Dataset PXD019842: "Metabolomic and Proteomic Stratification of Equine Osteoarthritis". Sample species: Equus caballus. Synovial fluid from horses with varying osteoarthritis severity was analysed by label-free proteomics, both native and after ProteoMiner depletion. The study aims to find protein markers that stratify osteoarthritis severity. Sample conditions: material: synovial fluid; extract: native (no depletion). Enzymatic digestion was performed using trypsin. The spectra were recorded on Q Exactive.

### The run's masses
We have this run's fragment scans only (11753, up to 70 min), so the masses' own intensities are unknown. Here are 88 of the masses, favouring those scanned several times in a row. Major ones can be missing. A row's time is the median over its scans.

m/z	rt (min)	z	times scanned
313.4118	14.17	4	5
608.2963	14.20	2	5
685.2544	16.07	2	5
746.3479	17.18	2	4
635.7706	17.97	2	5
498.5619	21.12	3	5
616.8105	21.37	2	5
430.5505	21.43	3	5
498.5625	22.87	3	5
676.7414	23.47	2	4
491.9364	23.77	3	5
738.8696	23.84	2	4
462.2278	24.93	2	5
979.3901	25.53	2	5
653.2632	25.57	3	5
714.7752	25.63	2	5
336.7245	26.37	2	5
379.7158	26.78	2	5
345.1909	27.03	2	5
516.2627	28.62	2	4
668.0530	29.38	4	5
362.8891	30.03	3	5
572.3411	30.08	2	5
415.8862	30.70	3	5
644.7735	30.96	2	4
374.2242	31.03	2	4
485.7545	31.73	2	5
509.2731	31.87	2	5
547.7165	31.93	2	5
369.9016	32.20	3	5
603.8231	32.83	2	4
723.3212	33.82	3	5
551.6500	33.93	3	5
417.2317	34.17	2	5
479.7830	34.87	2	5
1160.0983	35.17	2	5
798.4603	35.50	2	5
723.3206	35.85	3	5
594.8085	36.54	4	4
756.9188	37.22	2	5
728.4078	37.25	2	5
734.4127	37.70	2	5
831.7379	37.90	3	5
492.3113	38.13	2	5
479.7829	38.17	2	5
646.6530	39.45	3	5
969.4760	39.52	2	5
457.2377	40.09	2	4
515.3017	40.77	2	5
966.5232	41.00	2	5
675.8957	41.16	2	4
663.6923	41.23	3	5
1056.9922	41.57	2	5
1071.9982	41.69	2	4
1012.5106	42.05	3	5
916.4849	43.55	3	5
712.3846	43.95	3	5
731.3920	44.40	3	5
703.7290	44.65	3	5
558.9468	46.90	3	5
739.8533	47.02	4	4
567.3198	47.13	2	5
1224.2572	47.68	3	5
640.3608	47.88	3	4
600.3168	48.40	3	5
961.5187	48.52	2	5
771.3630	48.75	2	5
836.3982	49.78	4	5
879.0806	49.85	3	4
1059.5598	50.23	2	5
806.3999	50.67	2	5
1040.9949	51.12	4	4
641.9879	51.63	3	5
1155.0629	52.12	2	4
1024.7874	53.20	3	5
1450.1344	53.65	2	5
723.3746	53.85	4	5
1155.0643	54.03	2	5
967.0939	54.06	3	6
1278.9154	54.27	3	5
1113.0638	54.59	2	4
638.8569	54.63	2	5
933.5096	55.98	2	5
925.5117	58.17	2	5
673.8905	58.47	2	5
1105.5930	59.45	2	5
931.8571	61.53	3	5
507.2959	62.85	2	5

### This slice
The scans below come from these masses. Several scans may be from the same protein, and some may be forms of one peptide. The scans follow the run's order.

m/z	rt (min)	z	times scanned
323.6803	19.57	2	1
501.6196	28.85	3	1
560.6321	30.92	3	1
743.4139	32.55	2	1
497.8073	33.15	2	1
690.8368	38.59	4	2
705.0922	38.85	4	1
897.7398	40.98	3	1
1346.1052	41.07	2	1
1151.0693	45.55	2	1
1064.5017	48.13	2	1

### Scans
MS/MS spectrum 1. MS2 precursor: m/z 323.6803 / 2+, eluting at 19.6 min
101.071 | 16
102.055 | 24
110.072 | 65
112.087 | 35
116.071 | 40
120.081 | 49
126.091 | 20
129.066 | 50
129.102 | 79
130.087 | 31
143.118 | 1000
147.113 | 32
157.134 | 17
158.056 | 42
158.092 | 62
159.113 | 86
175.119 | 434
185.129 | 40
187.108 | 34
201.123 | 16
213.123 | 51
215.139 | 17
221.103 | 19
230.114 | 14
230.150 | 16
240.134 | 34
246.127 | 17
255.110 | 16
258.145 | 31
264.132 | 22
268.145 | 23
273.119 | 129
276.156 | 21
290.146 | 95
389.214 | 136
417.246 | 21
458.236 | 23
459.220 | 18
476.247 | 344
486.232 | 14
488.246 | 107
Ions assigned: no ion series assigned
Possible sequences: none found

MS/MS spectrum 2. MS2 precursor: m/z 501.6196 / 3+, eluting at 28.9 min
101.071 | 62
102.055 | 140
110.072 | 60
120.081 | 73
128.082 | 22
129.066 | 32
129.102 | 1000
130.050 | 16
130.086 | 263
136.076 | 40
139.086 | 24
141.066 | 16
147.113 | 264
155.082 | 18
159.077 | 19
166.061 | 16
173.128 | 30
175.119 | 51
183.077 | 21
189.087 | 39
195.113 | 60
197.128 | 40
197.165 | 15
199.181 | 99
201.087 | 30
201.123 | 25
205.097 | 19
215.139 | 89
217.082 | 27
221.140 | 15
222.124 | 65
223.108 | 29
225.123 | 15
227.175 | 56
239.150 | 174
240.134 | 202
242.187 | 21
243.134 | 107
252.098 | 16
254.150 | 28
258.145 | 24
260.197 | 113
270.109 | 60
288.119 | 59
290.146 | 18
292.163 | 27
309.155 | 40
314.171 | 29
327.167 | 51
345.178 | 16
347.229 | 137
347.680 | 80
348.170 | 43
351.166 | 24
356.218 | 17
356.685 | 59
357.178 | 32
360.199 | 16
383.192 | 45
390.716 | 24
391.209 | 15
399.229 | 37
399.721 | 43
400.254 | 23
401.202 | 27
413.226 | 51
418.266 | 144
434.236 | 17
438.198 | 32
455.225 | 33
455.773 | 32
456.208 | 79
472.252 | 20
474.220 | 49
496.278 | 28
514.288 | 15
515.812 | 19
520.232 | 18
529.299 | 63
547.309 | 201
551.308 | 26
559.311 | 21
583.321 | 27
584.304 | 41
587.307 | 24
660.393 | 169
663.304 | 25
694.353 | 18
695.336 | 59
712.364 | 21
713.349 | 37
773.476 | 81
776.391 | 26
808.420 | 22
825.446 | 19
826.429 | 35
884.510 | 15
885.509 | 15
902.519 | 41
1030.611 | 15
Ions assigned: 147.11 y1+ +K | 260.20 y2+ +L | 347.23 y3+ +S | 418.27 y4+ +A | 547.31 y5+ +E | 660.39 y6+ +L | 773.48 y7+ +L | 902.52 y8+ +E | 1030.61 y9+ +K | 515.81 y9++ | 129.10 y1-H2O+ | 130.09 y1-NH3+ | 242.19 y2-H2O+ | 400.25 y4-H2O+ | 201.12 y4-NH3++ | 529.30 y5-H2O+ | 884.51 y8-H2O+ | 239.15 b2-H2O+ | 240.13 b2-NH3+ | 120.08 b2-H2O++ | 327.17 b3-NH3+ | 455.23 b4-H2O+ | 456.21 b4-NH3+ | 583.32 b5-H2O+ | 584.30 b5-NH3+ | 292.16 b5-H2O++ | 712.36 b6-H2O+ | 713.35 b6-NH3+ | 356.69 b6-H2O++ | 357.18 b6-NH3++ | 825.45 b7-H2O+ | 826.43 b7-NH3+ | 413.23 b7-H2O++ | 101.07 a1+ | 141.07 int. AS-H2O | 159.08 int. AS | 183.08 int. EA-H2O | 189.09 int. SE-CO | 199.18 int. LL-CO | 201.09 int. EA | 215.14 int. EL-CO | 217.08 int. SE | 225.12 int. EL-H2O | 227.18 int. LL | 243.13 int. EL | 258.15 int. EK | 270.11 int. EAS-H2O | 288.12 int. EAS | 314.17 int. LEA | 345.18 int. KSE | 356.22 int. ELL | 401.20 int. LEAS | 474.22 int. SEKE | 102.06 immonium E | 885.51 y8-H2O+ M+1
Possible sequences: {"QKSEKELLEASLK": "secure"}

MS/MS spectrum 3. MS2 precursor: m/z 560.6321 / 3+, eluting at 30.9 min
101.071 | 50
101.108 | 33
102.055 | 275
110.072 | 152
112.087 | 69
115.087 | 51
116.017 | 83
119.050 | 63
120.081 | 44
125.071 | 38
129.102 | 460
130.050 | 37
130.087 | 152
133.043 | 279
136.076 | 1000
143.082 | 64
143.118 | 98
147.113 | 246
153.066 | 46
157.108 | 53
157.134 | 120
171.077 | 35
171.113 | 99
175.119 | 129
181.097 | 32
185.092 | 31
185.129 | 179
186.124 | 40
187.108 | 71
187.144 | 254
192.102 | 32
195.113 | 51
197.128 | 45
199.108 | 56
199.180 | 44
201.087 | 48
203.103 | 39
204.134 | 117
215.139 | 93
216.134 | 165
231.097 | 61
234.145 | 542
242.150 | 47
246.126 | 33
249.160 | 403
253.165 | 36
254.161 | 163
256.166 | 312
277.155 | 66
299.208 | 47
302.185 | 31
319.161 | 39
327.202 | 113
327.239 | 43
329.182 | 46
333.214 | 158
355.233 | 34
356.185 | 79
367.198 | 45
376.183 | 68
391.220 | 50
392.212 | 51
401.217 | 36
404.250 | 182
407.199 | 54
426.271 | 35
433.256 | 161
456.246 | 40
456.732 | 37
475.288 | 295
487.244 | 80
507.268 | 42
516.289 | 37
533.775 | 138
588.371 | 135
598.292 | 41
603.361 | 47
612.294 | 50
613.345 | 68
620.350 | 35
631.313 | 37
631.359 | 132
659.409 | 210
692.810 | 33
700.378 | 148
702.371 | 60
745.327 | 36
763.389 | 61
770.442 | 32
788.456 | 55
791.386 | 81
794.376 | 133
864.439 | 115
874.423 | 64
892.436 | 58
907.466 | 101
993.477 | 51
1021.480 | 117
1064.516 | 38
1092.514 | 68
Ions assigned: 147.11 y1+ +K | 234.15 y2+ +S | 333.21 y3+ +V | 404.25 y4+ +A | 475.29 y5+ +A | 588.37 y6+ +L | 659.41 y7+ +A | 788.46 y8+ +E | 702.37 y13++ | 277.16 b2+ +YI | 433.26 b3+ +R | 631.36 b5+ +PT | 791.39 b6+ +C(cam) | 892.44 b7+ +T | 1021.48 b8+ +E | 1092.51 b9+ +A | 129.10 y1-H2O+ | 130.09 y1-NH3+ | 216.13 y2-H2O+ | 770.44 y8-H2O+ | 613.35 b5-H2O+ | 874.42 b7-H2O+ | 249.16 a2+ | 603.36 a5+ | 763.39 a6+ | 864.44 a7+ | 993.48 a8+ | 1064.52 a9+ | 115.09 int. AA-CO | 143.08 int. AA | 143.12 int. AV-CO | 157.13 int. AL-CO | 171.11 int. AV | 181.10 int. PT-H2O | 185.13 int. AL | 187.11 int. VS | 199.11 int. PT | 201.09 int. EA | 203.10 int. TE-CO | 231.10 int. TE | 242.15 int. AAV | 254.16 int. RP | 256.17 int. ALA | 327.20 int. ALAA | 329.18 int. AAVS | 355.23 int. LAAV | 101.11 immonium K | 102.06 immonium E | 112.09 immonium R-NH3 | 133.04 immonium C(cam) | 136.08 immonium Y
Possible sequences: {"YIRPTC(cam)TEALAAVSK": "secure"}

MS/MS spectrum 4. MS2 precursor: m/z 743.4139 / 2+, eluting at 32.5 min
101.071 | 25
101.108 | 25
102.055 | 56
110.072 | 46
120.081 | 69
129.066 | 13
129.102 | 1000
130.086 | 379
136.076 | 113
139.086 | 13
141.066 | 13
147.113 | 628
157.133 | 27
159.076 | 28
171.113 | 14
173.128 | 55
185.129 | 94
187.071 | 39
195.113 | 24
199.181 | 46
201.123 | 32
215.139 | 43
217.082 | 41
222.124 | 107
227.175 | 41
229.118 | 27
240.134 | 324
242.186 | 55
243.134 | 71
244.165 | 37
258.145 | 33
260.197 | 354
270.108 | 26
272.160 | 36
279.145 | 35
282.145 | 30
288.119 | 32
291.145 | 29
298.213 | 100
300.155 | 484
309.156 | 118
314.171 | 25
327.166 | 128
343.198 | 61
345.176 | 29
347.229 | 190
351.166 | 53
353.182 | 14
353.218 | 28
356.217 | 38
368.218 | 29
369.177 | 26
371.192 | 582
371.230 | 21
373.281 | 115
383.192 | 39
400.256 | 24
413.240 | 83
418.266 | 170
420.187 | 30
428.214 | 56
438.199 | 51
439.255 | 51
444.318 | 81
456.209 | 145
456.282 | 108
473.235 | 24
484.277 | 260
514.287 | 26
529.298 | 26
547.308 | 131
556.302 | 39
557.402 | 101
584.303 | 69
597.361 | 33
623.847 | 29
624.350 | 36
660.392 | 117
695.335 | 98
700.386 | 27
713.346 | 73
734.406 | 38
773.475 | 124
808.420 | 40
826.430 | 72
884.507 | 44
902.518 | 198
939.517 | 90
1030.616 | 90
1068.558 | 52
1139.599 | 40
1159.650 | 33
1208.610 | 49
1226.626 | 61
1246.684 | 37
Relative to scan 2, this peptide measures about 17.02 Da lighter. Shared peaks include scan 2's y2+, y3+, y4+, y5+, y6+, y7+, y8+ and y9+.
Ions assigned: 147.11 y1+ +K | 260.20 y2+ +L | 347.23 y3+ +S | 418.27 y4+ +A | 547.31 y5+ +E | 660.39 y6+ +L | 773.48 y7+ +L | 902.52 y8+ +E | 1030.62 y9+ +K | 1159.65 y10+ +E | 1246.68 y11+ +S | 623.85 y11++ | 240.13 b2+ +(pyro)-QK | 327.17 b3+ +S | 456.21 b4+ +E | 584.30 b5+ +K | 713.35 b6+ +E | 826.43 b7+ +L | 939.52 b8+ +L | 1068.56 b9+ +E | 1139.60 b10+ +A | 1226.63 b11+ +S | 129.10 y1-H2O+ | 130.09 y1-NH3+ | 242.19 y2-H2O+ | 400.26 y4-H2O+ | 529.30 y5-H2O+ | 884.51 y8-H2O+ | 222.12 b2-H2O+ | 309.16 b3-H2O+ | 438.20 b4-H2O+ | 695.34 b6-H2O+ | 808.42 b7-H2O+ | 1208.61 b11-H2O+ | 428.21 a4+ | 734.41 prec-H2O++ | 141.07 int. AS-H2O | 159.08 int. AS | 173.13 int. SL-CO | 199.18 int. LL-CO | 201.12 int. SL | 215.14 int. EL-CO | 217.08 int. SE | 227.18 int. LL | 243.13 int. EL | 258.15 int. EK | 270.11 int. EAS-H2O | 272.16 int. ASL | 288.12 int. EAS | 314.17 int. LEA | 345.18 int. KSE | 353.22 int. KEL-H2O | 356.22 int. ELL | 371.23 int. KEL | 101.07 immonium Q | 101.11 immonium K | 102.06 immonium E | 624.35 y11++ M+1
Possible sequences: {"(pyro)-QKSEKELLEASLK": "secure"}

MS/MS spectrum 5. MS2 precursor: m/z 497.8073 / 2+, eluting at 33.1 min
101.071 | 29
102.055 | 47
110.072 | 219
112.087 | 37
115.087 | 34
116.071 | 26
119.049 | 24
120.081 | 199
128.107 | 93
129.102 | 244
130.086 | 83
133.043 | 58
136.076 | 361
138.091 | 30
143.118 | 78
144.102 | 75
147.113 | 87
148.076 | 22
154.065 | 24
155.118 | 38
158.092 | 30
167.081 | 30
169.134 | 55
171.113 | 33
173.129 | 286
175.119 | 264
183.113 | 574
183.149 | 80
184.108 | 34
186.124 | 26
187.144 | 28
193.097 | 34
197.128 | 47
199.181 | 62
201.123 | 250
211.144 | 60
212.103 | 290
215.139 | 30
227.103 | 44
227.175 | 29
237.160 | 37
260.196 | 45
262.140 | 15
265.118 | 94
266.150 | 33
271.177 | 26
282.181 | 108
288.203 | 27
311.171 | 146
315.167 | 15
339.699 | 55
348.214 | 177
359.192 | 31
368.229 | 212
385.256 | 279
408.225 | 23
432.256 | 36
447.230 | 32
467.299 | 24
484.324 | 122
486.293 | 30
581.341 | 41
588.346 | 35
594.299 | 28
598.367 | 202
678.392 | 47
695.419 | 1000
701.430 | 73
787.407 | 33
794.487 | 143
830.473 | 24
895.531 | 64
Ions assigned: 175.12 y1+ +R | 288.20 y2+ +I | 385.26 y3+ +P | 484.32 y4+ +V | 598.37 y5+ +N | 695.42 y6+ +P | 348.21 y6++ | 794.49 y7+ +V | 895.53 y8+ +T | 201.12 b2+ +VT | 158.09 y1-NH3+ | 271.18 y2-NH3+ | 368.23 y3-NH3+ | 467.30 y4-NH3+ | 581.34 y5-NH3+ | 678.39 y6-NH3+ | 339.70 y6-NH3++ | 183.11 b2-H2O+ | 282.18 b3-H2O+ | 173.13 a2+ | 169.13 int. VP-CO | 183.15 int. PI-CO | 184.11 int. PN-CO | 197.13 int. VP | 211.14 int. PI | 212.10 int. PN | 311.17 int. VPN | 408.23 int. PNVP | 112.09 immonium R-NH3
Possible sequences: {"VTVPNVPIR": "secure"}

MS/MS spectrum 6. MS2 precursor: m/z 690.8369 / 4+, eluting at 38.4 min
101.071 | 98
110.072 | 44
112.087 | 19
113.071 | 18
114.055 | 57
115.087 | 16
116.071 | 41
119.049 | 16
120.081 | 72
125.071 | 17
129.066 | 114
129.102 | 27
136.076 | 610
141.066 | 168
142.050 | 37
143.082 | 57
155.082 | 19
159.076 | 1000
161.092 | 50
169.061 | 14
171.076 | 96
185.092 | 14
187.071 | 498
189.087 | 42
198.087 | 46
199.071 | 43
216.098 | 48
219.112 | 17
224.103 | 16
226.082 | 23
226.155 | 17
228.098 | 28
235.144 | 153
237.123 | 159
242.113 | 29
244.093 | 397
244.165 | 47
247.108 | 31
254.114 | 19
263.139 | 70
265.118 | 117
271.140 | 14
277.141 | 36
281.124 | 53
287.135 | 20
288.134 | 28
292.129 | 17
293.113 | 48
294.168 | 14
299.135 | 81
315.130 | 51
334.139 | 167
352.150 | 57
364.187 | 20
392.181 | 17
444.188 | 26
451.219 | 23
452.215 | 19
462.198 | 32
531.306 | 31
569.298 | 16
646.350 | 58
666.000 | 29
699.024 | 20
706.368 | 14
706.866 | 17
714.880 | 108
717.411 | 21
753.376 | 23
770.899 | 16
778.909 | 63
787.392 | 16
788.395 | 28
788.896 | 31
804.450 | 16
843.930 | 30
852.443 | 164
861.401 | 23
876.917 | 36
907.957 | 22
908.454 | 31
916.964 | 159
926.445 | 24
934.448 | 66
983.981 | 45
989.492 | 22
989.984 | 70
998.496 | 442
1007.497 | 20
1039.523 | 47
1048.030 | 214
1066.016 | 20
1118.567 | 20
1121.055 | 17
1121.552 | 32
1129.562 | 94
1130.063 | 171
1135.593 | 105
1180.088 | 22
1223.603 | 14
Ions assigned: 244.17 y2+ +PK | 531.31 y4+ +MR | 717.41 y6+ +SV | 1135.59 y10+ | 646.35 y11++ +R | 714.88 y12++ +H | 778.91 y13++ +Q | 852.44 y14++ +F | 916.96 y15++ +E | 998.50 y16++ +Y | 666.00 y16+++ | 1048.03 y17++ +V | 699.02 y17+++ | 1129.56 y18++ +Y | 753.38 y18+++ | 1180.09 y19++ +T | 1223.60 y20++ +S | 187.07 b2+ +DA | 244.09 b3+ +G | 315.13 b4+ +A | 129.10 y1-H2O+ | 226.16 y2-H2O+ | 1118.57 y10-NH3+ | 706.37 y12-NH3++ | 843.93 y14-NH3++ | 907.96 y15-H2O++ | 908.45 y15-NH3++ | 989.49 y16-H2O++ | 989.98 y16-NH3++ | 1039.52 y17-NH3++ | 1121.06 y18-NH3++ | 169.06 b2-H2O+ | 226.08 b3-H2O+ | 159.08 a2+ | 216.10 a3+ | 287.14 a4+ | 129.07 int. AG | 161.09 int. ST-CO | 171.08 int. ST-H2O | 185.09 int. PS | 189.09 int. ST | 235.14 int. YV-CO | 237.12 int. TY-CO | 247.11 int. TY-H2O | 263.14 int. YV | 265.12 int. TY | 293.11 int. YE | 294.17 int. HR | 334.14 int. STY-H2O | 352.15 int. STY | 364.19 int. TYV | 392.18 int. VYE | 451.22 int. STYV | 569.30 int. FQHR | 101.07 immonium Q | 110.07 immonium H | 112.09 immonium R-NH3 | 120.08 immonium F | 136.08 immonium Y | 706.87 y12-NH3++ M+1 | 1121.55 y18-NH3++ M+1 | 1130.06 y18++ M+1
Possible sequences: {"DAGASTYVYEFQHRPSFSSVMRPK": "secure"}

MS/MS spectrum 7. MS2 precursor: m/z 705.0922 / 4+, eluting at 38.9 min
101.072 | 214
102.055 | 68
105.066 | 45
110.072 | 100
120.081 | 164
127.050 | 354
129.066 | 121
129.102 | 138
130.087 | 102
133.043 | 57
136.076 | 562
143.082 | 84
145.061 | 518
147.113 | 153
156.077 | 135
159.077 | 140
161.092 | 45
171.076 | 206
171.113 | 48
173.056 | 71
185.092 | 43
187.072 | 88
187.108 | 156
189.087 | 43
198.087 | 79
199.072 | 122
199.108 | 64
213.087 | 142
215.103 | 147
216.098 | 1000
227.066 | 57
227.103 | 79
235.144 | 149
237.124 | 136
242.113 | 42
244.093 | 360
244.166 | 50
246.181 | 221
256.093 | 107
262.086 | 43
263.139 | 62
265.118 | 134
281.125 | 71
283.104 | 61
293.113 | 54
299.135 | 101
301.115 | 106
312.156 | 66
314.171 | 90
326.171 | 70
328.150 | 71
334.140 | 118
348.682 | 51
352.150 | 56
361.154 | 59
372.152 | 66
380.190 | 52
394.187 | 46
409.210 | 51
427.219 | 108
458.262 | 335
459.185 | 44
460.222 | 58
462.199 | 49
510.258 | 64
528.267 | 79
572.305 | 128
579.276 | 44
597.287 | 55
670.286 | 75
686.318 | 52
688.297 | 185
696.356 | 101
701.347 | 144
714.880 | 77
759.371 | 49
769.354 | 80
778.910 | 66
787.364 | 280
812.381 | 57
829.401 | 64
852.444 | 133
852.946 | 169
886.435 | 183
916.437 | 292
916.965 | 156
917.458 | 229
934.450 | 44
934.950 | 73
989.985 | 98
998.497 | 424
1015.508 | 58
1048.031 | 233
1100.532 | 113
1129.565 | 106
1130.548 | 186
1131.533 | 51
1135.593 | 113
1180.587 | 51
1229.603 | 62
Relative to scan 6, the neutral mass is about 57.02 Da heavier. Shared peaks include that scan's y10+, y12++, y13++, y14++, y15++, y16++, y17++ and y18++. Shifted by that mass: scan 6's b2+ to 244.09, b3+ to 301.12, b4+ to 372.15.
Ions assigned: 147.11 y1+ +K | 244.17 y2+ +P | 1135.59 y10+ | 714.88 y12++ +HR | 778.91 y13++ +Q | 852.44 y14++ +F | 916.97 y15++ +E | 998.50 y16++ +Y | 1048.03 y17++ +V | 1129.57 y18++ +Y | 173.06 b1+ +(cam)-D | 244.09 b2+ +A | 301.12 b3+ +G | 372.15 b4+ +A | 459.19 b5+ +S | 129.10 y1-H2O+ | 130.09 y1-NH3+ | 989.99 y16-NH3++ | 283.10 b3-H2O+ | 145.06 a1+ | 216.10 a2+ | 334.14 int. STY-H2O | 352.15 int. STY | 101.07 immonium Q | 102.06 immonium E | 110.07 immonium H | 120.08 immonium F | 136.08 immonium Y | 852.95 y14++ M+1
Possible sequences: {"(cam)-DAGASTYVYEFQHRPSFSSVMRPK": "uncertain", "D(cam)AGASTYVYEFQHRPSFSSVMRPK": "outside chance"}
Localization is not certain.

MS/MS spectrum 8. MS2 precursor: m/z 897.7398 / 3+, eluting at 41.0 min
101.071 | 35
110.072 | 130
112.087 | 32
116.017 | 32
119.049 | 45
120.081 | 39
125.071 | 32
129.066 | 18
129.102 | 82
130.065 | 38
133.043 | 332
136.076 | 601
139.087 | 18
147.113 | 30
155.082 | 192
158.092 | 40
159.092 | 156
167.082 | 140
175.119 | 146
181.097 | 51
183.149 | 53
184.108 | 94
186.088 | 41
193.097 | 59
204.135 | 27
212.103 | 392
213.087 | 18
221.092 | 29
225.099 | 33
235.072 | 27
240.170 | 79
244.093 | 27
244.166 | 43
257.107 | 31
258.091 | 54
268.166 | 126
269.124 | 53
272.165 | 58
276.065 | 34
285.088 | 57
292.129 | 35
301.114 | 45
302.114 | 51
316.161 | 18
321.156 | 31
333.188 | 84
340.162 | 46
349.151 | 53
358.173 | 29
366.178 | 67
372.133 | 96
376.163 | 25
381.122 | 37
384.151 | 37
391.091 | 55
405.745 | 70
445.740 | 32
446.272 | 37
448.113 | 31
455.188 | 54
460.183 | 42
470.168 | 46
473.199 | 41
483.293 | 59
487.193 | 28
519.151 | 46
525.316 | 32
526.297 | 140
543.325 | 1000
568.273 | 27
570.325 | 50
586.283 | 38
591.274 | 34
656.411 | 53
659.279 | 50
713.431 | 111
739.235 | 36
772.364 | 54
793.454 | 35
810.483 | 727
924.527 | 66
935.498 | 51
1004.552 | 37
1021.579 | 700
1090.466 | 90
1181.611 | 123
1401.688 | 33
Ions assigned: 175.12 y1+ +R | 333.19 y3+ +GT | 446.27 y4+ +L | 543.33 y5+ +P | 272.17 y5++ | 656.41 y6+ +I | 713.43 y7+ +G | 810.48 y8+ +P | 405.75 y8++ | 924.53 y9+ +N | 1021.58 y10+ +P | 1181.61 y11+ +C(cam) | 1401.69 y13+ +GY | 302.11 b2+ +WD | 487.19 b4+ +GQ | 659.28 b6+ +TA | 772.36 b7+ +I | 158.09 y1-NH3+ | 316.16 y3-NH3+ | 525.32 y5-H2O+ | 526.30 y5-NH3+ | 793.45 y8-NH3+ | 1004.55 y10-NH3+ | 470.17 b4-NH3+ | 129.07 int. GA | 155.08 int. PG | 184.11 int. PN-CO | 186.09 int. GQ | 193.10 int. GY-CO | 212.10 int. PN | 221.09 int. GY | 244.09 int. DGA | 258.09 int. C(cam)P | 268.17 int. PGI | 269.12 int. NPG | 276.07 int. C(cam)D | 292.13 int. AGY | 301.11 int. DGQ | 349.15 int. GAGY | 358.17 int. GQTA | 366.18 int. PNPG | 372.13 int. C(cam)PN | 381.12 int. GYC(cam) | 391.09 int. C(cam)DD | 448.11 int. C(cam)DDG | 460.18 int. AIC(cam)D | 101.07 immonium Q | 112.09 immonium R-NH3 | 133.04 immonium C(cam) | 136.08 immonium Y | 159.09 immonium W
Possible sequences: {"WDGQTAIC(cam)DDGAGYC(cam)PNPGIPLGTR": "secure"}

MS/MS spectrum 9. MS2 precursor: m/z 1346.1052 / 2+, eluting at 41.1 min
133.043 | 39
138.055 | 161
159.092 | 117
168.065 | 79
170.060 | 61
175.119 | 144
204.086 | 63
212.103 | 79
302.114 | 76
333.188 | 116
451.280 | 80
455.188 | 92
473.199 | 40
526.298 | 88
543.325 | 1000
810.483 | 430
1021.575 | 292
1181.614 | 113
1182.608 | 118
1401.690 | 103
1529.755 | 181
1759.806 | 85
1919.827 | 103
The same neutral mass as scan 8, at another charge and at about the same time. Recurring here: scan 8's b2+, y1+, y3+, y5+, y8+, y10+, y11+ and y13+.
Ions assigned: 175.12 y1+ +R | 333.19 y3+ +GT | 543.33 y5+ +PL | 810.48 y8+ +PGI | 1021.58 y10+ +PN | 1181.61 y11+ +C(cam) | 1401.69 y13+ +GY | 1529.76 y15+ +GA | 1759.81 y17+ +DD | 1919.83 y18+ +C(cam) | 302.11 b2+ +WD | 526.30 y5-NH3+ | 212.10 int. PN | 133.04 immonium C(cam) | 159.09 immonium W | 1182.61 y11+ M+1
Possible sequences: {"WDGQTAIC(cam)DDGAGYC(cam)PNPGIPLGTR": "probable"}

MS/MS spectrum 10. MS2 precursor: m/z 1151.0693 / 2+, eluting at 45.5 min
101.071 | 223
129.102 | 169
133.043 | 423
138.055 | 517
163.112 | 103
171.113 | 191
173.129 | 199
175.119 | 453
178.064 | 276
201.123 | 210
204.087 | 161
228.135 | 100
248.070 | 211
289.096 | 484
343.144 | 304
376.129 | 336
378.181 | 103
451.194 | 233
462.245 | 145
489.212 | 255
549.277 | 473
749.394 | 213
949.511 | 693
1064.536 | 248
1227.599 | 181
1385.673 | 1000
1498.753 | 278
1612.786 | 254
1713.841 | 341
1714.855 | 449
Ions assigned: 175.12 y1+ +R | 462.25 y3+ +WT | 549.28 y4+ +S | 749.39 y6+ +SI | 949.51 y8+ +SL | 1064.54 y9+ +D | 1227.60 y10+ +Y | 1385.67 y12+ +GT | 1498.75 y13+ +L | 1612.79 y14+ +N | 1713.84 y15+ +T | 201.12 b2+ +LS | 489.21 b4+ +C(cam)Q | 343.14 b3-H2O+ | 173.13 a2+ | 171.11 int. LG | 228.14 int. QV | 248.07 int. SC(cam) | 289.10 int. C(cam)Q | 376.13 int. SC(cam)Q | 101.07 immonium Q | 133.04 immonium C(cam) | 1714.86 y15+ M+1
Possible sequences: {"LSC(cam)QVTNLGTYDSLSISWTR": "secure"}

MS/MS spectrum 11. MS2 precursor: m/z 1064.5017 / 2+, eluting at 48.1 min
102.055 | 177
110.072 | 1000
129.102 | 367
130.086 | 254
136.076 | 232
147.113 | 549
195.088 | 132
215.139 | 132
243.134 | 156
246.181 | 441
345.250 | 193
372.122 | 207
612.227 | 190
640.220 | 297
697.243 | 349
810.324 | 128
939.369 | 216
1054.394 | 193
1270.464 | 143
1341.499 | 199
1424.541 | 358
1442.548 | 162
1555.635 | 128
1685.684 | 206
Ions assigned: 147.11 y1+ +K | 246.18 y2+ +V | 345.25 y3+ +V | 372.12 b3+ +C(pyrocam)EV | 640.22 b5+ +MH | 697.24 b6+ +G | 810.32 b7+ +I | 939.37 b8+ +E | 1054.39 b9+ +D | 1270.46 b11+ +SE | 1341.50 b12+ +A | 1442.55 b13+ +T | 1555.64 b14+ +L | 129.10 y1-H2O+ | 130.09 y1-NH3+ | 1424.54 b13-H2O+ | 612.23 a5+ | 195.09 int. HG | 215.14 int. TL | 243.13 int. IE | 102.06 immonium E | 110.07 immonium H
Possible sequences: {"C(pyrocam)EVMHGIEDSEATLEVVVK": "favoured"}

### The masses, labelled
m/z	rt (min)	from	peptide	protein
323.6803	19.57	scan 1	unlabelled	-
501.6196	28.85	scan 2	QKSEKELLEASLK	Carboxylic ester hydrolase (A0A9L0SFT5)
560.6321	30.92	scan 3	YIRPTC(cam)TEALAAVSK	CPB2
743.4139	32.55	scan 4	(pyro)-QKSEKELLEASLK	Carboxylic ester hydrolase (A0A9L0SFT5)
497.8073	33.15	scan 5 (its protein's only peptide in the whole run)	VTVPNVPIR	ADID (rests on one peptide)
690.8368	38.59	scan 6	DAGASTYVYEFQHRPSFSSVMRPK	Carboxylic ester hydrolase (A0A9L0SFT5)
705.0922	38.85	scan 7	(cam)-DAGASTYVYEFQHRPSFSSVMRPK (site uncertain)	Carboxylic ester hydrolase (A0A9L0SFT5)
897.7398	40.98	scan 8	WDGQTAIC(cam)DDGAGYC(cam)PNPGIPLGTR	CFB
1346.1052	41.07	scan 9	WDGQTAIC(cam)DDGAGYC(cam)PNPGIPLGTR	CFB
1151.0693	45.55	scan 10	LSC(cam)QVTNLGTYDSLSISWTR	IGHM
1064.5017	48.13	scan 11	C(pyrocam)EVMHGIEDSEATLEVVVK (uncertain)	ACAN, if the peptide is right

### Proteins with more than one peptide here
- Scans 2, 4, 6 and 7: 2 peptides of Carboxylic ester hydrolase (LOC100050685, A0A9L0SFT5). These scans cover residues 288-300 and 425-448 of its 550 residues.